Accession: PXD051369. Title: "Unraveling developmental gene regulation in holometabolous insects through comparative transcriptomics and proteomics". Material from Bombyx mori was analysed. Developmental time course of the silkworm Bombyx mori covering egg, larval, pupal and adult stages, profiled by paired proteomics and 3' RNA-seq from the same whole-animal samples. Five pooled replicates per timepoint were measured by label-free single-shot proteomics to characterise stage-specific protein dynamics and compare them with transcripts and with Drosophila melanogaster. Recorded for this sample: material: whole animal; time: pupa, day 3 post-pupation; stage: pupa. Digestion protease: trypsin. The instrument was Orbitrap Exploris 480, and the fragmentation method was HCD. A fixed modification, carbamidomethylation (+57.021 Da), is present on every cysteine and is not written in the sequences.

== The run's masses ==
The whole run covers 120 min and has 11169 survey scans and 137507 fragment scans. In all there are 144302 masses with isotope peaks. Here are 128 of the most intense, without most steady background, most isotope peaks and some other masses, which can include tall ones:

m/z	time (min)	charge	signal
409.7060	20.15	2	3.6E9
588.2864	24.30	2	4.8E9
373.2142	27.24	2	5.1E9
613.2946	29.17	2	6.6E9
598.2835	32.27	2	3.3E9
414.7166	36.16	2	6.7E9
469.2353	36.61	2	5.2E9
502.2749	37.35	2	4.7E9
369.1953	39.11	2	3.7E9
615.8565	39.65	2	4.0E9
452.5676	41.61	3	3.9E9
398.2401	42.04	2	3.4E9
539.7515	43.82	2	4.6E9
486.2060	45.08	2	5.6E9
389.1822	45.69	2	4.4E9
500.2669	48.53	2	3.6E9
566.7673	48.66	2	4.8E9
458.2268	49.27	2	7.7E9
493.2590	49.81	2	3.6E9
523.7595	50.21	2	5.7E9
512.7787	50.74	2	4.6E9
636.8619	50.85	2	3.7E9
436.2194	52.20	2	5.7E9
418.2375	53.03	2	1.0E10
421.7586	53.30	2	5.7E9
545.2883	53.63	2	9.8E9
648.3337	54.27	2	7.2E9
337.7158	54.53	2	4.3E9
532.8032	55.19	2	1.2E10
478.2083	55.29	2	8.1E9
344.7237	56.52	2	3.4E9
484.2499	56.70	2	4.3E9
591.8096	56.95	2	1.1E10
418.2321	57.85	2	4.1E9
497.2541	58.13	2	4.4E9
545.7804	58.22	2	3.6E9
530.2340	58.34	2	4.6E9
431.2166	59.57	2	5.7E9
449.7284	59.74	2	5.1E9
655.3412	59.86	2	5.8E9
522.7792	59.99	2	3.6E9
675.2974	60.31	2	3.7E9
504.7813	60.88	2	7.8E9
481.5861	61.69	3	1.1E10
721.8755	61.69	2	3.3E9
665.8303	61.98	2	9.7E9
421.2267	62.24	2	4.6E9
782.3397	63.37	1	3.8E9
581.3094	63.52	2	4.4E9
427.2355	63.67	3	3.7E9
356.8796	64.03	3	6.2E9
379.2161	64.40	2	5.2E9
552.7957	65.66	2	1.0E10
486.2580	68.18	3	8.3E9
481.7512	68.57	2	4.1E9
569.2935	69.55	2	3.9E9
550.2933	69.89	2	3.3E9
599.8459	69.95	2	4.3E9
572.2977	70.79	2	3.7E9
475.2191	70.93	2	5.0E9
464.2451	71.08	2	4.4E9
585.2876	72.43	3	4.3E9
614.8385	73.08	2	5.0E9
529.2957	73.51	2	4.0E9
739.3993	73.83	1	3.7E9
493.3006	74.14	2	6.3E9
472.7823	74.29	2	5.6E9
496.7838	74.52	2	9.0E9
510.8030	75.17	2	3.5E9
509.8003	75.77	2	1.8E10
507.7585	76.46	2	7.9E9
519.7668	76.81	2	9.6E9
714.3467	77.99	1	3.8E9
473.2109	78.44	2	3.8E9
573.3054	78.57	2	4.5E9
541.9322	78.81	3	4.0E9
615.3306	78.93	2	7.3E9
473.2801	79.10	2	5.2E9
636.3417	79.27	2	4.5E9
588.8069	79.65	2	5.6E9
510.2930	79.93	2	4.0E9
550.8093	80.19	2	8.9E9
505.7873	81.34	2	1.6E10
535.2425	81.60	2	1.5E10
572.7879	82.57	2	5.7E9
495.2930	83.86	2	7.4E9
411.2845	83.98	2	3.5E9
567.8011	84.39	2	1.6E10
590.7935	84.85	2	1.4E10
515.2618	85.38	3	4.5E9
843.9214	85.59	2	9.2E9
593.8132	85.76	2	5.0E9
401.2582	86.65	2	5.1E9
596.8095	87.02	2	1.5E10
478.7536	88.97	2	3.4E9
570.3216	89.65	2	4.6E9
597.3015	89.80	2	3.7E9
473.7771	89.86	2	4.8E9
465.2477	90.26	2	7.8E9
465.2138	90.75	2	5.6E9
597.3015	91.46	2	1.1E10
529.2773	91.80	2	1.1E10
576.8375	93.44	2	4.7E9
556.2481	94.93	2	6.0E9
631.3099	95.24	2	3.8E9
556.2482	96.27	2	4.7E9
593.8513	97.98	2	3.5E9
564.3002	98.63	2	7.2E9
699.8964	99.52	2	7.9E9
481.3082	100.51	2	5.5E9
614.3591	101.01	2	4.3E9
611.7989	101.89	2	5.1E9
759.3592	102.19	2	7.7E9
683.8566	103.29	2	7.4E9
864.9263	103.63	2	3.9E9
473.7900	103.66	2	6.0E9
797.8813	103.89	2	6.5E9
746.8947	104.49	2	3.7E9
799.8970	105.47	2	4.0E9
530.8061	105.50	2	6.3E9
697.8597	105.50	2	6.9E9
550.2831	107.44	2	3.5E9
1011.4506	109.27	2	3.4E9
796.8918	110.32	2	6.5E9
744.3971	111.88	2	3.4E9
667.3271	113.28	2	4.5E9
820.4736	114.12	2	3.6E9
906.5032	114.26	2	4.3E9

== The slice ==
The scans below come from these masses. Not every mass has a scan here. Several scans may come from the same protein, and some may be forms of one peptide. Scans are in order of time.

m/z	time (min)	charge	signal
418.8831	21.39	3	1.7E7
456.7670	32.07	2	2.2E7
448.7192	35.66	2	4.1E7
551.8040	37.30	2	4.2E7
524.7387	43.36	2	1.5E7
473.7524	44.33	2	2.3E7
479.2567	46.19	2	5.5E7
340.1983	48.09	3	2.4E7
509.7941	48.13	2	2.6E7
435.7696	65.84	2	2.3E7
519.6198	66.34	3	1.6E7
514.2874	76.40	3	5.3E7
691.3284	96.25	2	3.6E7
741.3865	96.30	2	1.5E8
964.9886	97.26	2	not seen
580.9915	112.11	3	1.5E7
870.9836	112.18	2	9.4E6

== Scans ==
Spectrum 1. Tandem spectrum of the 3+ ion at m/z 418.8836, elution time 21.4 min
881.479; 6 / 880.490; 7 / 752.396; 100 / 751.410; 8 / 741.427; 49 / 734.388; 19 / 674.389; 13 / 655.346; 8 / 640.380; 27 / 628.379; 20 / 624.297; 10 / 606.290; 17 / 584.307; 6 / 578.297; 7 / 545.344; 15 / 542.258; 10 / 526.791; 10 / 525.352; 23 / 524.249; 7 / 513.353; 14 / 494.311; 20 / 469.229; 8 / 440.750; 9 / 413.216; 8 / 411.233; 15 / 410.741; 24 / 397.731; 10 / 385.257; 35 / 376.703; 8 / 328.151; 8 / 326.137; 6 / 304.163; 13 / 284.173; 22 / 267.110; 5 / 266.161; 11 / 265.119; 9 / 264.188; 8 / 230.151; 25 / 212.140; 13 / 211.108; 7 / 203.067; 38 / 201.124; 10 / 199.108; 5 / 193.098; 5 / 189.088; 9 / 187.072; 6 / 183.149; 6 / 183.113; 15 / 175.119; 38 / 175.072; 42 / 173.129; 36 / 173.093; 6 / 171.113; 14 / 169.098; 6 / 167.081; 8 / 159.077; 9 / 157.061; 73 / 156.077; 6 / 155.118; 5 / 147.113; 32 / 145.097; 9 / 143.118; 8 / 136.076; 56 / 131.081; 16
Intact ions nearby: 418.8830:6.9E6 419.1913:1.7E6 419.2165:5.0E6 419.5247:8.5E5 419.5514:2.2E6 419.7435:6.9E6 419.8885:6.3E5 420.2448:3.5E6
Candidates, best first:
* SDATKPLEEHK	99%
Protein: Saccharopine dehydrogenase (NAD(+), L-glutamate-forming) (A0A8R1WK16)
Annotation: 147.113 y(1), 175.072 a(2), 203.067 b(2), 266.161 y(2)-H2O, 284.173 y(2), 376.703 y(6)^2+, 413.216 y(3), 440.750 y(7)^2+, 469.229 internal PLEE, 524.249 y(4)-H2O, 526.791 y(9)^2+, 542.258 y(4), 584.307 y(10)^2+, 606.290 internal PLEEH, 655.346 y(5), 734.388 y(6)-H2O, 752.396 y(6), 880.490 y(7)

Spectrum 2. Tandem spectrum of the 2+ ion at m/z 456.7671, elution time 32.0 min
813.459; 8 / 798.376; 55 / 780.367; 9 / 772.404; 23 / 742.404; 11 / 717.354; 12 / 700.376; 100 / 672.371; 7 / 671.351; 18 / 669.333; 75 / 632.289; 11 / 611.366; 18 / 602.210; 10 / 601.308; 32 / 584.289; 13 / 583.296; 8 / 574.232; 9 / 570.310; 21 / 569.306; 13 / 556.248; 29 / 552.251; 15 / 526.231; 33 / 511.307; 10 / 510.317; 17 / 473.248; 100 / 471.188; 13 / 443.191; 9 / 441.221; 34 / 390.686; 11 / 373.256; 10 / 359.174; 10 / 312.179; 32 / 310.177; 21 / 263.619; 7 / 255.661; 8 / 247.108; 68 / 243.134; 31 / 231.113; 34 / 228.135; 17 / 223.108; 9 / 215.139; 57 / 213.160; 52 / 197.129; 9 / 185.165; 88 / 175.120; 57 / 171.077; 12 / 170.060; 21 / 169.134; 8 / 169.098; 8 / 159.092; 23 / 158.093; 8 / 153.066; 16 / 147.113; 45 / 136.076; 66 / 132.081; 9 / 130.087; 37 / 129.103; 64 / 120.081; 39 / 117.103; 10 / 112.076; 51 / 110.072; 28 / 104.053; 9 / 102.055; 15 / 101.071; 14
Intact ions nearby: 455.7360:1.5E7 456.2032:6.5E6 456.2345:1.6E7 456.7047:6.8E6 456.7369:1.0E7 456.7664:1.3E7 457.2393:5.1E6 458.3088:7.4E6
Candidates, best first:
* VIVQPSNR	99%
Protein: Saccharopine dehydrogenase (NAD(+), L-glutamate-forming) (A0A8R1WK16)
Annotation: 101.071 imm Q, 158.093 y(1)-NH3, 175.120 y(1), 185.165 a(2), 213.160 b(2), 473.248 y(4), 583.296 y(5)-H2O, 601.308 y(5), 700.376 y(6), 813.459 y(7)

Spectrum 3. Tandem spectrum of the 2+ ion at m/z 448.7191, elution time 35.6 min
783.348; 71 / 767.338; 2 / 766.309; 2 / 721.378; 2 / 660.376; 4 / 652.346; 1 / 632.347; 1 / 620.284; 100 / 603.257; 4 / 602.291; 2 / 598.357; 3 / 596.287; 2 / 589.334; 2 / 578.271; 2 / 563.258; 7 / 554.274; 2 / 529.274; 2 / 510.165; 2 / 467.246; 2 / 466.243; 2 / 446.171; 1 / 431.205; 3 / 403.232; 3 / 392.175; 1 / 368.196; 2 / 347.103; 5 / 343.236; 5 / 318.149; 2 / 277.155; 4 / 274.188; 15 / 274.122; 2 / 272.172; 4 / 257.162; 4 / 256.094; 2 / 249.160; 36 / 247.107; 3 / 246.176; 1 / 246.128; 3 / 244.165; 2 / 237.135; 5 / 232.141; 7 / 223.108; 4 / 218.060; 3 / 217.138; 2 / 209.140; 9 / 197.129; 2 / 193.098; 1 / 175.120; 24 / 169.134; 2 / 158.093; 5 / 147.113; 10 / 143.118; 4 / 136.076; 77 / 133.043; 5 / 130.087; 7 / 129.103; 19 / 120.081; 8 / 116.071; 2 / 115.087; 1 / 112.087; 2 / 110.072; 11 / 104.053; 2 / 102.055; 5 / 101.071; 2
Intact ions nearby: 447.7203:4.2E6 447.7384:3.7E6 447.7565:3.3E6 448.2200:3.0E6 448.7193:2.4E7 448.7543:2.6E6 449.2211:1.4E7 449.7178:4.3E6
Candidates, best first:
* IYGCEVR	95%
Protein: Saccharopine dehydrogenase (NAD(+), L-glutamate-forming) (A0A8R1WK16)
Annotation: 102.055 imm E, 112.087 imm R-NH3, 133.043 imm C(cam), 136.076 imm Y, 158.093 y(1)-NH3, 175.120 y(1), 218.060 internal GC, 249.160 a(2), 257.162 y(2)-NH3, 274.188 y(2), 277.155 b(2), 347.103 internal GCE, 392.175 y(6)^2+, 403.232 y(3), 446.171 internal GCEV, 510.165 internal YGCE, 563.258 y(4), 603.257 y(5)-NH3, 620.284 y(5), 783.348 y(6)

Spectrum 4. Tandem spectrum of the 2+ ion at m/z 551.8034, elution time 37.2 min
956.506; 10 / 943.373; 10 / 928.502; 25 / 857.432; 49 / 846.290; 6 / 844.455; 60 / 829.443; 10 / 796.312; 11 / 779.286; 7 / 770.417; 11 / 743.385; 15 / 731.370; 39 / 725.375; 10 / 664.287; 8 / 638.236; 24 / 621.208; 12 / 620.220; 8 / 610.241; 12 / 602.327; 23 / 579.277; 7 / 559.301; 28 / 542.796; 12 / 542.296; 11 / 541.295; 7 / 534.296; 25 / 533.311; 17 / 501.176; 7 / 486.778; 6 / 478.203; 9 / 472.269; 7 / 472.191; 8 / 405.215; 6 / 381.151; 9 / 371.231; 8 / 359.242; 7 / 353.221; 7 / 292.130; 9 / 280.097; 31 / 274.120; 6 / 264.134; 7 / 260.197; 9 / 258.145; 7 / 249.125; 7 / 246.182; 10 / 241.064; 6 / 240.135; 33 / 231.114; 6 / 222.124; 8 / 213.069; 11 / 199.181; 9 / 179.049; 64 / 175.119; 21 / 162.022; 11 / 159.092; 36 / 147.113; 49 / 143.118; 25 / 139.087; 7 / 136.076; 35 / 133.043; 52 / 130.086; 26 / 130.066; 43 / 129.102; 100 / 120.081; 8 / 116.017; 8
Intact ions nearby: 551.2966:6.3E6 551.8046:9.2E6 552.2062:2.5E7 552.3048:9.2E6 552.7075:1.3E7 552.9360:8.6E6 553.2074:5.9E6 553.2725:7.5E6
Candidates, best first:
* RAPFSPSNVK	99%
Protein: Saccharopine dehydrogenase (NAD(+), L-glutamate-forming) (A0A8R1WK16)
Annotation: 120.081 imm F, 129.102 y(1)-H2O, 130.086 y(1)-NH3, 147.113 y(1), 246.182 y(2), 472.269 b(4), 541.295 b(5)-H2O, 542.796 prec-H2O^2+, 559.301 b(5), 725.375 b(7)-H2O, 743.385 b(7), 857.432 b(8), 928.502 y(9)-H2O, 956.506 b(9)

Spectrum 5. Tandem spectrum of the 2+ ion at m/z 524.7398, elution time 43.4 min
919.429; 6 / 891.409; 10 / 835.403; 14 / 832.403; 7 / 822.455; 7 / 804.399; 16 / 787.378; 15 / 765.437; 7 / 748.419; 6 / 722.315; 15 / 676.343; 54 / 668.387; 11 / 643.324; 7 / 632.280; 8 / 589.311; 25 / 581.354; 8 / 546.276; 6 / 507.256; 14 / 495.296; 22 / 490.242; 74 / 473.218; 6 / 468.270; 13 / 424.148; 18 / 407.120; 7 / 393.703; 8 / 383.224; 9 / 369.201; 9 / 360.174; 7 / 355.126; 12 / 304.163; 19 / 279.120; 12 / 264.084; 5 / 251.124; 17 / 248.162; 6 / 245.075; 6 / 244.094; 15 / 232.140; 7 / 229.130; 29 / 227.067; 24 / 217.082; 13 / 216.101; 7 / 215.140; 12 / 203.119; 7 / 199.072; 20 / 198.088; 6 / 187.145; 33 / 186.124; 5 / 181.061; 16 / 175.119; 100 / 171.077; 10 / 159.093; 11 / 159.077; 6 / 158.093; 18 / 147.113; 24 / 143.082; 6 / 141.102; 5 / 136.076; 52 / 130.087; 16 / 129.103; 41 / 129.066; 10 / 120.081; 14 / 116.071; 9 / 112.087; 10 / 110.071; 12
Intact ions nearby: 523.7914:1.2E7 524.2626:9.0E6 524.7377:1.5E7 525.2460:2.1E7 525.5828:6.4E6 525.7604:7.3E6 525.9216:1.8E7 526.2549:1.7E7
Candidates, best first:
* EDQSVWER	99%
Protein: Saccharopine dehydrogenase (NAD(+), L-glutamate-forming) (A0A8R1WK16)
Annotation: 112.087 imm R-NH3, 158.093 y(1)-NH3, 159.093 imm W, 175.119 y(1), 217.082 a(2), 227.067 b(2)-H2O, 245.075 b(2), 304.163 y(2), 355.126 b(3)-H2O, 393.703 y(6)-H2O^2+, 473.218 y(3)-NH3, 490.242 y(3), 589.311 y(4), 676.343 y(5), 787.378 y(6)-NH3, 804.399 y(6), 919.429 y(7)

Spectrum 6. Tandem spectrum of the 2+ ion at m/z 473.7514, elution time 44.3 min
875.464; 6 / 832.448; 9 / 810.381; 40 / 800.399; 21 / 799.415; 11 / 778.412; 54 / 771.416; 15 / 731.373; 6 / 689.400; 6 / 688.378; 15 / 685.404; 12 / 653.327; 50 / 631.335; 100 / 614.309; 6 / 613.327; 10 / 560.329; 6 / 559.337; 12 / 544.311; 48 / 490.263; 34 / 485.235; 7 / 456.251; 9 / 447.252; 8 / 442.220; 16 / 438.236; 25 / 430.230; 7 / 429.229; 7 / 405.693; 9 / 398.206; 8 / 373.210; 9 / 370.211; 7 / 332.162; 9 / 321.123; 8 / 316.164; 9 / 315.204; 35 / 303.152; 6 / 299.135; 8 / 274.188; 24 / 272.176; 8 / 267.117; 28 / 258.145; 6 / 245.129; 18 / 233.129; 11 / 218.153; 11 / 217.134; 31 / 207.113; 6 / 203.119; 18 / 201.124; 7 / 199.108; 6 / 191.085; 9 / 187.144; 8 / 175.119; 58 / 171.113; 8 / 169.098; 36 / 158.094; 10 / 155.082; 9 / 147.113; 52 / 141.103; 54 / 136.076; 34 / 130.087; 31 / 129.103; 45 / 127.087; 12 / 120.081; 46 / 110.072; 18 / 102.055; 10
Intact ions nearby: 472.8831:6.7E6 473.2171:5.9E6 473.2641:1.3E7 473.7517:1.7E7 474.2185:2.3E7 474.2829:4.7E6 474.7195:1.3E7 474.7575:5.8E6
Compared with scan 4, this peptide measures about 156.10 Da lighter. Shared peaks include scan 4's y(1). Shifted by that mass: scan 4's b(4) to 316.164 (b(3) here), b(9) to 800.399 (b(8) here).
Candidates, best first:
* APFSPSNVK	90%
Protein: Saccharopine dehydrogenase (NAD(+), L-glutamate-forming) (A0A8R1WK16)
Annotation: 120.081 imm F, 129.103 y(1)-H2O, 130.087 y(1)-NH3, 141.103 a(2), 147.113 y(1), 169.098 b(2), 217.134 internal PF-CO, 245.129 internal PF, 299.135 internal PSN, 316.164 b(3), 332.162 internal PFS, 398.206 internal PSNV, 429.229 y(8)-H2O^2+, 430.230 y(4)-NH3, 438.236 y(8)^2+, 544.311 y(5), 613.327 y(6)-H2O, 778.412 y(7), 800.399 b(8), 875.464 y(8)

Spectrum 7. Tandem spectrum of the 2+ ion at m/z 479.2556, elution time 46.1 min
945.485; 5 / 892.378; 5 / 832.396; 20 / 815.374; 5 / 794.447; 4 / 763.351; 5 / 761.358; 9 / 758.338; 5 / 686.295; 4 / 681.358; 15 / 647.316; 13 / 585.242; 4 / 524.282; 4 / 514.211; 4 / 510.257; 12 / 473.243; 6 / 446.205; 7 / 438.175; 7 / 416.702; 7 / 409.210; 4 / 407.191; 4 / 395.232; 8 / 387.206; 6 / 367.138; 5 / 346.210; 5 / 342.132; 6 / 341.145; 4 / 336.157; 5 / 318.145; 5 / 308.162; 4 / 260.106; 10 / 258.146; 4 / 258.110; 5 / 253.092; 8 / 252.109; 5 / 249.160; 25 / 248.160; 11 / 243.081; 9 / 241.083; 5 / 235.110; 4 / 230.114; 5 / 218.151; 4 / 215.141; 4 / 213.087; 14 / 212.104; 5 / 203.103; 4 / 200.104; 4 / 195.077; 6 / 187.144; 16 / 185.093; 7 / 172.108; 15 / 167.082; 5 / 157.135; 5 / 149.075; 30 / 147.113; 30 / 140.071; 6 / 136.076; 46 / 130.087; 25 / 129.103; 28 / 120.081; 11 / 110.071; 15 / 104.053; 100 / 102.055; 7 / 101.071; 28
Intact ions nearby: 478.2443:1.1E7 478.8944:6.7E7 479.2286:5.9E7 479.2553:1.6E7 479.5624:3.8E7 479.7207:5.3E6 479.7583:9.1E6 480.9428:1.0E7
Candidates, best first:
* YISTFAQK	75%
Protein: Saccharopine dehydrogenase (NAD(+), L-glutamate-forming) (A0A8R1WK16), if the peptide is right
Annotation: 101.071 imm Q, 120.081 imm F, 129.103 y(1)-H2O, 130.087 y(1)-NH3, 136.076 imm Y, 147.113 y(1), 249.160 a(2), 258.146 y(2)-NH3, 318.145 internal STF-H2O, 336.157 internal STF, 346.210 y(3), 407.191 internal STFA, 681.358 y(6), 794.447 y(7)
Probable co-eluting peptide: MQETLANHDFTK, 3+, precursor 478.89. Ions: 248.160 y(2), 260.106 b(2), 395.232 y(3), 510.257 y(4), 647.316 y(5), 761.358 y(6), 832.396 y(7), 945.485 y(8)

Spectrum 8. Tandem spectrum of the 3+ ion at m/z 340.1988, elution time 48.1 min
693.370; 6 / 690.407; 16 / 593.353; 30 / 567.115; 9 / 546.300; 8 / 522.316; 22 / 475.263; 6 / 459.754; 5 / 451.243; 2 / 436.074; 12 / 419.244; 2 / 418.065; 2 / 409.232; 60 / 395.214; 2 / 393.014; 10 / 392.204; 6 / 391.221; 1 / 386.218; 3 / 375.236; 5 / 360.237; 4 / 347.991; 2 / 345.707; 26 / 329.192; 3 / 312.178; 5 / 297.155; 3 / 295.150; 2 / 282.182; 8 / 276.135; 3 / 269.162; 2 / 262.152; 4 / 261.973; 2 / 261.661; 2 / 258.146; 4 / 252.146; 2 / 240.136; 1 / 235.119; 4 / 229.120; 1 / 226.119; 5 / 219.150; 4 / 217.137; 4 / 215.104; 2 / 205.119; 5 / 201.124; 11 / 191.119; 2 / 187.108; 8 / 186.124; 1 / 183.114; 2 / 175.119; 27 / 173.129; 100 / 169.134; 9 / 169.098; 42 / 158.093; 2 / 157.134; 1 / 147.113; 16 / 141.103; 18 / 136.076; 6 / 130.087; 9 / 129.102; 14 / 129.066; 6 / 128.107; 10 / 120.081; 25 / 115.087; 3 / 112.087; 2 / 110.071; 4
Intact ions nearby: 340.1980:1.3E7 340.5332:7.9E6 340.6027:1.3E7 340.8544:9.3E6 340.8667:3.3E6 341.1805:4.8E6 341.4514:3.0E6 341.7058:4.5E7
Candidates, best first:
* SIGAPALPHR	99%
Protein: Saccharopine dehydrogenase (NAD(+), L-glutamate-forming) (A0A8R1WK16)
Annotation: 110.071 imm H, 112.087 imm R-NH3, 129.066 internal GA, 141.103 internal AP-CO, 158.093 y(1)-NH3, 169.098 internal AP, 173.129 a(2), 175.119 y(1), 183.114 b(2)-H2O, 201.124 b(2), 205.119 y(3)^2+, 226.119 internal GAP, 235.119 internal PH, 240.136 b(3)-H2O, 258.146 b(3), 261.661 y(4)^2+, 282.182 internal PAL, 295.150 y(2)-NH3, 297.155 internal GAPA, 312.178 y(2), 345.707 y(6)^2+, 391.221 y(3)-H2O, 392.204 y(3)-NH3, 409.232 y(3), 419.244 internal ALPH, 522.316 y(4), 593.353 y(5), 690.407 y(6)

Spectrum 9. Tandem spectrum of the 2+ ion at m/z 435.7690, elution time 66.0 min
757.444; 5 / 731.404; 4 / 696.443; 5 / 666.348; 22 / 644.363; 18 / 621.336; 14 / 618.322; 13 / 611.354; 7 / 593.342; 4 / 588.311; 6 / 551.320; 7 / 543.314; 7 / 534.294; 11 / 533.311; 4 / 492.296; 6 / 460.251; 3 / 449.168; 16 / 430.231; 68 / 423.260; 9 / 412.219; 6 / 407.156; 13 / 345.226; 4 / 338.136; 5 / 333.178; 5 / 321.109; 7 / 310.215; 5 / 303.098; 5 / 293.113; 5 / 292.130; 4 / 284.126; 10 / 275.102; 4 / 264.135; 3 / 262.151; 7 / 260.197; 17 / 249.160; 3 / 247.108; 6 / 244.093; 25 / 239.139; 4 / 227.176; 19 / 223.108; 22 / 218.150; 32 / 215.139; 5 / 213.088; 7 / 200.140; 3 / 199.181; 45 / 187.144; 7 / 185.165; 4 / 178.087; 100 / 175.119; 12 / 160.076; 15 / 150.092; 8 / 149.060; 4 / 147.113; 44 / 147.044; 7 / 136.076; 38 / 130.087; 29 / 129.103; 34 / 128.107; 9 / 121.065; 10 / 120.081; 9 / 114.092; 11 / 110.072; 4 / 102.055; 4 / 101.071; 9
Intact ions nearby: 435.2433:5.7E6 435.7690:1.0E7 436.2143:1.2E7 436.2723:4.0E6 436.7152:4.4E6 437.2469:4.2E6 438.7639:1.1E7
Candidates, best first:
* LLTIPDAK	99%
Protein: Saccharopine dehydrogenase (NAD(+), L-glutamate-forming) (A0A8R1WK16)
Annotation: 129.103 y(1)-H2O, 130.087 y(1)-NH3, 147.113 y(1), 199.181 a(2), 200.140 y(2)-H2O, 218.150 y(2), 227.176 b(2), 284.126 internal PDA, 310.215 b(3)-H2O, 333.178 y(3), 412.219 y(4)-H2O, 430.231 y(4), 543.314 y(5), 644.363 y(6), 757.444 y(7)

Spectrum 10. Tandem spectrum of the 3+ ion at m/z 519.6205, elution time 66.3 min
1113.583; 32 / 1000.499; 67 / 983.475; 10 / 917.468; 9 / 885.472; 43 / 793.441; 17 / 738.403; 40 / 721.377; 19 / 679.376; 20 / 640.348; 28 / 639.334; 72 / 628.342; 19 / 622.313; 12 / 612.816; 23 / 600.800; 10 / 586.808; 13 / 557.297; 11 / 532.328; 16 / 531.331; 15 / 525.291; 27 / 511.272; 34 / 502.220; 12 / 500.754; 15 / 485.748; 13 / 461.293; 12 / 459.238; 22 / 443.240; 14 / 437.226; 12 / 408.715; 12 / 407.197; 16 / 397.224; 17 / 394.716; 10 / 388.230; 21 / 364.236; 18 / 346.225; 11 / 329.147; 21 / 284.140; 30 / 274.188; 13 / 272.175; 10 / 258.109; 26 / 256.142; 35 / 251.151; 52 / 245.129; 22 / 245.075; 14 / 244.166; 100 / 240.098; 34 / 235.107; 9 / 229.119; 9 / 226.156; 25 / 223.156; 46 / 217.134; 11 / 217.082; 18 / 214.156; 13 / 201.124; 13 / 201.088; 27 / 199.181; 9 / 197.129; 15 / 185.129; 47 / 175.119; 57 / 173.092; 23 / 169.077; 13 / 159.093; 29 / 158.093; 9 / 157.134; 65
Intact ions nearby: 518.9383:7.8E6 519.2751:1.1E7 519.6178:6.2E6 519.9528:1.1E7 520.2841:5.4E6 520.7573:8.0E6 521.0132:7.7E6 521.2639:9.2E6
Candidates, best first:
* HLIM(ox)PAHTPWLPK	99%
Protein: Saccharopine dehydrogenase (NAD(+), L-glutamate-forming) (A0A8R1WK16)
Annotation: 159.093 imm W, 223.156 a(2), 226.156 y(2)-H2O, 244.166 y(2), 251.151 b(2), 256.142 b(4)^2+, 346.225 b(3)-H2O, 364.236 b(3), 397.224 internal PWL, 408.715 b(7)^2+, 459.238 b(8)^2+, 511.272 b(4), 600.800 b(10)^2+, 917.468 b(8)
Probable co-eluting peptide: IAEQLDFVNHNVR, 3+, precursor 518.94. Ions: 175.119 y(1), 185.129 b(2), 274.188 y(2), 388.230 y(3), 525.291 y(4), 639.334 y(5), 738.403 y(6), 885.472 y(7), 1000.499 y(8), 1113.583 y(9)

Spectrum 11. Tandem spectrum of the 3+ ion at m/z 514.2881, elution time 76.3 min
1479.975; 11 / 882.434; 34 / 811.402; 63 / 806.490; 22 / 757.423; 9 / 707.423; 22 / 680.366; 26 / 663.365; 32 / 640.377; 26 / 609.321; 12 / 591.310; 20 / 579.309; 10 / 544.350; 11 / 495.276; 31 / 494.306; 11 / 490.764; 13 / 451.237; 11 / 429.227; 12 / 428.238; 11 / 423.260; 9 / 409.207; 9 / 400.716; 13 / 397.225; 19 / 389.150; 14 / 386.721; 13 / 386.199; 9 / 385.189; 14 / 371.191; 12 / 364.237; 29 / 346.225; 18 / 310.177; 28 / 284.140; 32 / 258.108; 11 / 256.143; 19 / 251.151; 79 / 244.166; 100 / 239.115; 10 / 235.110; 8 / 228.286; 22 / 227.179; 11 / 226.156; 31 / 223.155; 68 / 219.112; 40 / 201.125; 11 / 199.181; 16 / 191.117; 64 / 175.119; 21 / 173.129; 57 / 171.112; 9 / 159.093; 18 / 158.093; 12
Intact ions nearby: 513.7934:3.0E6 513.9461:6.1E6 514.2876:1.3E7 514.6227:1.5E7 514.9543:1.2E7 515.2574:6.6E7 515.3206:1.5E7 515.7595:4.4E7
Against scan 10, the neutral mass is about 16.00 Da lighter. The peaks in common include that scan's b(2), b(3) and y(2). Shifted by that mass, divided by the ion's charge: that scan's b(4) to 495.276, b(7)^2+ to 400.716, b(8)^2+ to 451.237.
Candidates, best first:
* HLIMPAHTPWLPK	99%
Protein: Saccharopine dehydrogenase (NAD(+), L-glutamate-forming) (A0A8R1WK16)
Annotation: 159.093 imm W, 223.155 a(2), 226.156 y(2)-H2O, 244.166 y(2), 251.151 b(2), 346.225 b(3)-H2O, 364.237 b(3), 385.189 internal TPW, 397.225 internal PWL, 400.716 b(7)^2+, 451.237 b(8)^2+, 490.764 b(9)-H2O^2+, 495.276 b(4), 640.377 y(5), 663.365 b(6)
Probable co-eluting peptide: FAMADALYK, 2+, precursor 515.26. Ions: 219.112 b(2), 310.177 y(2), 423.260 y(3), 609.321 y(5), 680.366 y(6), 811.402 y(7), 882.434 y(8)

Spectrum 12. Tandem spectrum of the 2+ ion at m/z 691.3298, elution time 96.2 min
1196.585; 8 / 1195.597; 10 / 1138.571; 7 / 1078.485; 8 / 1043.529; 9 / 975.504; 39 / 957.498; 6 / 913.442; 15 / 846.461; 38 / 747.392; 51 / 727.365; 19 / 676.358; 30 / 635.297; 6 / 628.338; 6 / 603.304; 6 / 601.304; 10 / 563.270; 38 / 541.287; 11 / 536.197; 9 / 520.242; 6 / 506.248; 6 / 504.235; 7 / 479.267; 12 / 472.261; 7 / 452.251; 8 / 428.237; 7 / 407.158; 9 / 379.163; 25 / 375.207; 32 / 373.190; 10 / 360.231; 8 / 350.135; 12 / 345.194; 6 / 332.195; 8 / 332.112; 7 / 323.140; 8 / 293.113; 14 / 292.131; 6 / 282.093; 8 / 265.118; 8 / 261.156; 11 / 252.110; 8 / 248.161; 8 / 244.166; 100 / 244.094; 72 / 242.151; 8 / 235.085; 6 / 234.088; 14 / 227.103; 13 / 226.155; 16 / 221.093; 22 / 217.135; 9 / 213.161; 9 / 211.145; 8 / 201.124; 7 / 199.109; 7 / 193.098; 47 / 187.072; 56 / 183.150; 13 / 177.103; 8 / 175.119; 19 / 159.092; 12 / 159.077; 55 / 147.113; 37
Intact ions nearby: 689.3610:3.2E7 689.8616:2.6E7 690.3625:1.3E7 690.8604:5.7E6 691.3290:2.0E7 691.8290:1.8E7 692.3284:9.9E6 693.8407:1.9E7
Candidates, best first:
* DAGYEVALGMMPK	99%
Protein: Saccharopine dehydrogenase (NAD(+), L-glutamate-forming) (A0A8R1WK16)
Annotation: 147.113 y(1), 159.077 a(2), 187.072 b(2), 193.098 internal GY-CO, 221.093 internal GY, 226.155 y(2)-H2O, 242.151 internal ALG, 244.094 b(3), 244.166 y(2), 265.118 internal YE-CO, 292.131 internal AGY, 293.113 internal YE, 350.135 internal GYE, 373.190 internal ALGM, 375.207 y(3), 379.163 a(4), 407.158 b(4), 506.248 y(4), 536.197 b(5), 563.270 y(5), 676.358 y(6), 747.392 y(7), 846.461 y(8), 957.498 y(9)-H2O, 975.504 y(9), 1138.571 y(10), 1195.597 y(11)

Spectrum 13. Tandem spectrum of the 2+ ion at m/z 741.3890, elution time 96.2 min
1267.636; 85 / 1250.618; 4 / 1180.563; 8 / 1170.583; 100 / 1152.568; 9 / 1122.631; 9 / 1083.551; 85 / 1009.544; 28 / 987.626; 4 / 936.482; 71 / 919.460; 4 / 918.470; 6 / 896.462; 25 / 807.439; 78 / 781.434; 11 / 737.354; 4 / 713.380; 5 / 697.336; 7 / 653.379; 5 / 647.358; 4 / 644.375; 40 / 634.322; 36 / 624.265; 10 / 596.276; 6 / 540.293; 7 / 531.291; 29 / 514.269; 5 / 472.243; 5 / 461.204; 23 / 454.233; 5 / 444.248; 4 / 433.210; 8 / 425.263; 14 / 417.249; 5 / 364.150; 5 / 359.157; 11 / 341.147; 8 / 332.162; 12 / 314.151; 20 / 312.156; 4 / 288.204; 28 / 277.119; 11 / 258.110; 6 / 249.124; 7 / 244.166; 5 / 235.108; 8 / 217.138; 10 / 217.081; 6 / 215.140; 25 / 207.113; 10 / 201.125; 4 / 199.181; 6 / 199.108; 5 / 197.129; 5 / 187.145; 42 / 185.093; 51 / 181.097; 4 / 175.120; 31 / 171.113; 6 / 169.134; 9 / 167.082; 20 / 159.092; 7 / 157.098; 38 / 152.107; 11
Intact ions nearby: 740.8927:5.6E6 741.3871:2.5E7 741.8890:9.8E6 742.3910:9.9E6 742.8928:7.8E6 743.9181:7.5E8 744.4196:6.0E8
Candidates, best first:
* LTPSFEYINELR	99%
Protein: Saccharopine dehydrogenase (NAD(+), L-glutamate-forming) (A0A8R1WK16)
Annotation: 157.098 internal PS-CO, 167.082 internal PS-H2O, 171.113 internal TP-CO, 175.120 y(1), 181.097 internal TP-H2O, 185.093 internal PS, 187.145 a(2), 197.129 b(2)-H2O, 199.108 internal TP, 207.113 internal SF-CO, 215.140 b(2), 235.108 internal SF, 249.124 internal FE-CO, 277.119 internal FE, 288.204 y(2), 314.151 internal PSF-H2O, 332.162 internal PSF, 364.150 internal SFE, 417.249 y(3), 433.210 internal TPSF, 461.204 internal PSFE, 514.269 y(4)-NH3, 531.291 y(4), 624.265 internal PSFEY, 634.322 y(10)^2+, 644.375 y(5), 737.354 internal PSFEYI, 807.439 y(6), 918.470 y(7)-H2O, 919.460 y(7)-NH3, 936.482 y(7), 1083.551 y(8), 1152.568 y(9)-H2O, 1170.583 y(9), 1250.618 y(10)-NH3, 1267.636 y(10)

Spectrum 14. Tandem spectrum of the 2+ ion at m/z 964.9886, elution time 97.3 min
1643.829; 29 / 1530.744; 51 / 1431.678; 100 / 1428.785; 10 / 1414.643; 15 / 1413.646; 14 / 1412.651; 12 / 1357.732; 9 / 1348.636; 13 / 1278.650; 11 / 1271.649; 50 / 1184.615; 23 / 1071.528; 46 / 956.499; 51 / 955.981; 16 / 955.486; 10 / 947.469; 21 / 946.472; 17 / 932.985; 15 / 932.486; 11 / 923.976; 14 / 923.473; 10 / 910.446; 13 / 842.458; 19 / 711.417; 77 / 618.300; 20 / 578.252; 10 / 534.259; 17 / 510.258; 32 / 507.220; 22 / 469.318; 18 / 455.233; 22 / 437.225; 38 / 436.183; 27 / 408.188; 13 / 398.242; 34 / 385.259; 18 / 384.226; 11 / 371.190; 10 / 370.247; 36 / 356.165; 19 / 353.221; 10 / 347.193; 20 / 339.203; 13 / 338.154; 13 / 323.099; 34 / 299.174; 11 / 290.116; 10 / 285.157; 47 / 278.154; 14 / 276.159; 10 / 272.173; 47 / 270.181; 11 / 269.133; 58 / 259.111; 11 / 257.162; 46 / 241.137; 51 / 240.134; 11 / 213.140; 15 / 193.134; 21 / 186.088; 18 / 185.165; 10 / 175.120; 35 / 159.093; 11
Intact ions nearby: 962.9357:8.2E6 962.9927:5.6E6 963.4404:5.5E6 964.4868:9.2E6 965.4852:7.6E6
Candidates, best first:
* GAGVLVCSIDNMPTQLPR selected as M+1	99%
Protein: Saccharopine dehydrogenase (NAD(+), L-glutamate-forming) (A0A8R1WK16)
Annotation: 175.120 y(1), 186.088 b(3), 257.162 a(4), 270.181 internal GVL, 272.173 y(2), 285.157 b(4), 339.203 internal QLP, 370.247 a(5), 385.259 y(3), 398.242 b(5), 711.417 y(6), 842.458 y(7), 955.486 prec-H2O^2+, 955.981 prec-NH3^2+, 956.499 y(8), 1071.528 y(9), 1184.615 y(10), 1271.649 y(11), 1414.643 y(12)-NH3, 1431.678 y(12), 1530.744 y(13), 1643.829 y(14)

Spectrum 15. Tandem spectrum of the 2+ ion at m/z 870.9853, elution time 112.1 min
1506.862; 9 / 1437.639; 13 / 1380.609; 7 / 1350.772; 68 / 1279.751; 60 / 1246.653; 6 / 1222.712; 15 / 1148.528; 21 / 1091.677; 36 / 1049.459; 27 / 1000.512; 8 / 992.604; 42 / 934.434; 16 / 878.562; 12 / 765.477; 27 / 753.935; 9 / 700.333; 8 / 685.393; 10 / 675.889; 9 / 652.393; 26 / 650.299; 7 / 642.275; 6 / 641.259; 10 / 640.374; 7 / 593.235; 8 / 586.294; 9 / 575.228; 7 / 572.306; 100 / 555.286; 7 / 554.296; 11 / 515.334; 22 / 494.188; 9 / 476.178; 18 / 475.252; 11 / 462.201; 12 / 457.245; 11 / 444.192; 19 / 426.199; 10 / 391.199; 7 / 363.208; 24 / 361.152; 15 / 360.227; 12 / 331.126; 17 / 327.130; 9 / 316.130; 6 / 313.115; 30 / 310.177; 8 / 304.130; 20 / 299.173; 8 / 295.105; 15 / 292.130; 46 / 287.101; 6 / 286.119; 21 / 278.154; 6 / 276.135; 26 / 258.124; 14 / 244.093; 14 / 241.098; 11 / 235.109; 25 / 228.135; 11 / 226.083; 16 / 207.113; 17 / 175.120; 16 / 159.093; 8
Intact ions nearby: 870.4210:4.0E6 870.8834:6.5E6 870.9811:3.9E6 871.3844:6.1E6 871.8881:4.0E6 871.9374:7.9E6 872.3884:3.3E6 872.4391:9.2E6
Candidates, best first:
* YAGVAGMVNILHGLGLR	99%
Protein: Saccharopine dehydrogenase (NAD(+), L-glutamate-forming) (A0A8R1WK16)
Annotation: 175.120 y(1), 207.113 a(2), 228.135 internal NI, 235.109 b(2), 292.130 b(3), 299.173 internal AGVA, 391.199 b(4), 515.334 y(5), 640.374 y(12)^2+, 650.299 b(7), 652.393 y(6), 675.889 y(13)^2+, 753.935 y(15)^2+, 765.477 y(7), 878.562 y(8), 992.604 y(9), 1091.677 y(10), 1222.712 y(11), 1350.772 y(13), 1506.862 y(15)

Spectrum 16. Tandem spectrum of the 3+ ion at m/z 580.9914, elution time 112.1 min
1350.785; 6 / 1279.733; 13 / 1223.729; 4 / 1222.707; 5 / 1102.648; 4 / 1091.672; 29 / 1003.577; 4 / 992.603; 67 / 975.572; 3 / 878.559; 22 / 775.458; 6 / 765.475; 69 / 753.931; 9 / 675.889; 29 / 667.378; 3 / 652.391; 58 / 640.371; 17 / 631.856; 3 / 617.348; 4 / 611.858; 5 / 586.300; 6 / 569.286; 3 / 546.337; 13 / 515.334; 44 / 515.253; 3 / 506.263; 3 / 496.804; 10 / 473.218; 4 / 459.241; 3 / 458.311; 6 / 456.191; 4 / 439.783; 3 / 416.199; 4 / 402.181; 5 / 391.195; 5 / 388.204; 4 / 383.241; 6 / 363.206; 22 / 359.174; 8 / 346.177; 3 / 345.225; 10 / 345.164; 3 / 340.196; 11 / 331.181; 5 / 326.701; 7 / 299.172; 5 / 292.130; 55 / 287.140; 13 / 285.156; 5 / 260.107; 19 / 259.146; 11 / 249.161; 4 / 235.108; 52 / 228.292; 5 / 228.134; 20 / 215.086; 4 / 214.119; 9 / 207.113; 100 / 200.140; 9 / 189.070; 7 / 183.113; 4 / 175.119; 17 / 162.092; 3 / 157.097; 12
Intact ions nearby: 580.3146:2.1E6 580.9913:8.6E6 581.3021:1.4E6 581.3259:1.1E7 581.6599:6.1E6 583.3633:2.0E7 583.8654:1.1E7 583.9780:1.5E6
The same neutral mass as scan 15, in a different charge state and at about the same time. The peaks in common include that scan's y(7), y(8), y(9), y(10), y(11), y(12)^2+, y(13)^2+ and y(15)^2+.
Candidates, best first:
* YAGVAGMVNILHGLGLR	99%
Protein: Saccharopine dehydrogenase (NAD(+), L-glutamate-forming) (A0A8R1WK16)
Annotation: 157.097 internal GV, 175.119 y(1), 189.070 internal GM, 200.140 internal NI-CO, 207.113 a(2), 214.119 internal VN, 228.134 internal NI, 235.108 b(2), 260.107 internal AGM, 285.156 internal GVAG, 292.130 b(3), 299.172 internal AGVA, 326.701 y(6)^2+, 345.225 y(3), 359.174 internal VAGM, 363.206 a(4), 383.241 y(7)^2+, 391.195 b(4), 402.181 internal GMVN, 439.783 y(8)^2+, 458.311 y(4), 496.804 y(9)^2+, 515.334 y(5), 546.337 y(10)^2+, 611.858 y(11)^2+, 631.856 y(12)-NH3^2+, 640.371 y(12)^2+, 652.391 y(6), 667.378 y(13)-NH3^2+, 675.889 y(13)^2+, 753.931 y(15)^2+, 765.475 y(7), 878.559 y(8), 975.572 y(9)-NH3, 992.603 y(9), 1091.672 y(10), 1222.707 y(11), 1279.733 y(12)

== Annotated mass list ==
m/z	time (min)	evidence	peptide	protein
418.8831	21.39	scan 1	SDATKPLEEHK	Saccharopine dehydrogenase (NAD(+), L-glutamate-forming) (A0A8R1WK16)
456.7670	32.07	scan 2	VIVQPSNR	Saccharopine dehydrogenase (NAD(+), L-glutamate-forming) (A0A8R1WK16)
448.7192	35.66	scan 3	IYGCEVR	Saccharopine dehydrogenase (NAD(+), L-glutamate-forming) (A0A8R1WK16)
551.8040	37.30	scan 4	RAPFSPSNVK	Saccharopine dehydrogenase (NAD(+), L-glutamate-forming) (A0A8R1WK16)
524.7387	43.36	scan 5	EDQSVWER	Saccharopine dehydrogenase (NAD(+), L-glutamate-forming) (A0A8R1WK16)
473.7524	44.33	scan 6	APFSPSNVK	Saccharopine dehydrogenase (NAD(+), L-glutamate-forming) (A0A8R1WK16)
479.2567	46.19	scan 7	YISTFAQK (uncertain)	Saccharopine dehydrogenase (NAD(+), L-glutamate-forming) (A0A8R1WK16), if the peptide is right
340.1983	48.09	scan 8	SIGAPALPHR	Saccharopine dehydrogenase (NAD(+), L-glutamate-forming) (A0A8R1WK16)
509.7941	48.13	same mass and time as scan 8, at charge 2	SIGAPALPHR	Saccharopine dehydrogenase (NAD(+), L-glutamate-forming) (A0A8R1WK16)
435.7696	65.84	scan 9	LLTIPDAK	Saccharopine dehydrogenase (NAD(+), L-glutamate-forming) (A0A8R1WK16)
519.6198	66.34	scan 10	HLIM(ox)PAHTPWLPK	Saccharopine dehydrogenase (NAD(+), L-glutamate-forming) (A0A8R1WK16)
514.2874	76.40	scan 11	HLIMPAHTPWLPK	Saccharopine dehydrogenase (NAD(+), L-glutamate-forming) (A0A8R1WK16)
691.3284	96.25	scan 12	DAGYEVALGMMPK	Saccharopine dehydrogenase (NAD(+), L-glutamate-forming) (A0A8R1WK16)
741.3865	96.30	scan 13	LTPSFEYINELR	Saccharopine dehydrogenase (NAD(+), L-glutamate-forming) (A0A8R1WK16)
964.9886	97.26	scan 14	GAGVLVCSIDNMPTQLPR selected as M+1	Saccharopine dehydrogenase (NAD(+), L-glutamate-forming) (A0A8R1WK16)
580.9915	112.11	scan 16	YAGVAGMVNILHGLGLR	Saccharopine dehydrogenase (NAD(+), L-glutamate-forming) (A0A8R1WK16)
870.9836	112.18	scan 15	YAGVAGMVNILHGLGLR	Saccharopine dehydrogenase (NAD(+), L-glutamate-forming) (A0A8R1WK16)

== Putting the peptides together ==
- Scans 1, 2, 3, 4, 5, 6, 8, 9, 10, 11, 12, 13, 14, 15 and 16: 13 peptides of Saccharopine dehydrogenase (NAD(+), L-glutamate-forming) (A0A8R1WK16). These scans cover residues 35-52, 61-68, 157-173, 204-216, 264-270, 323-353, 397-414, 434-444 and 460-471 of its 931 residues. Scan 7 may belong here too.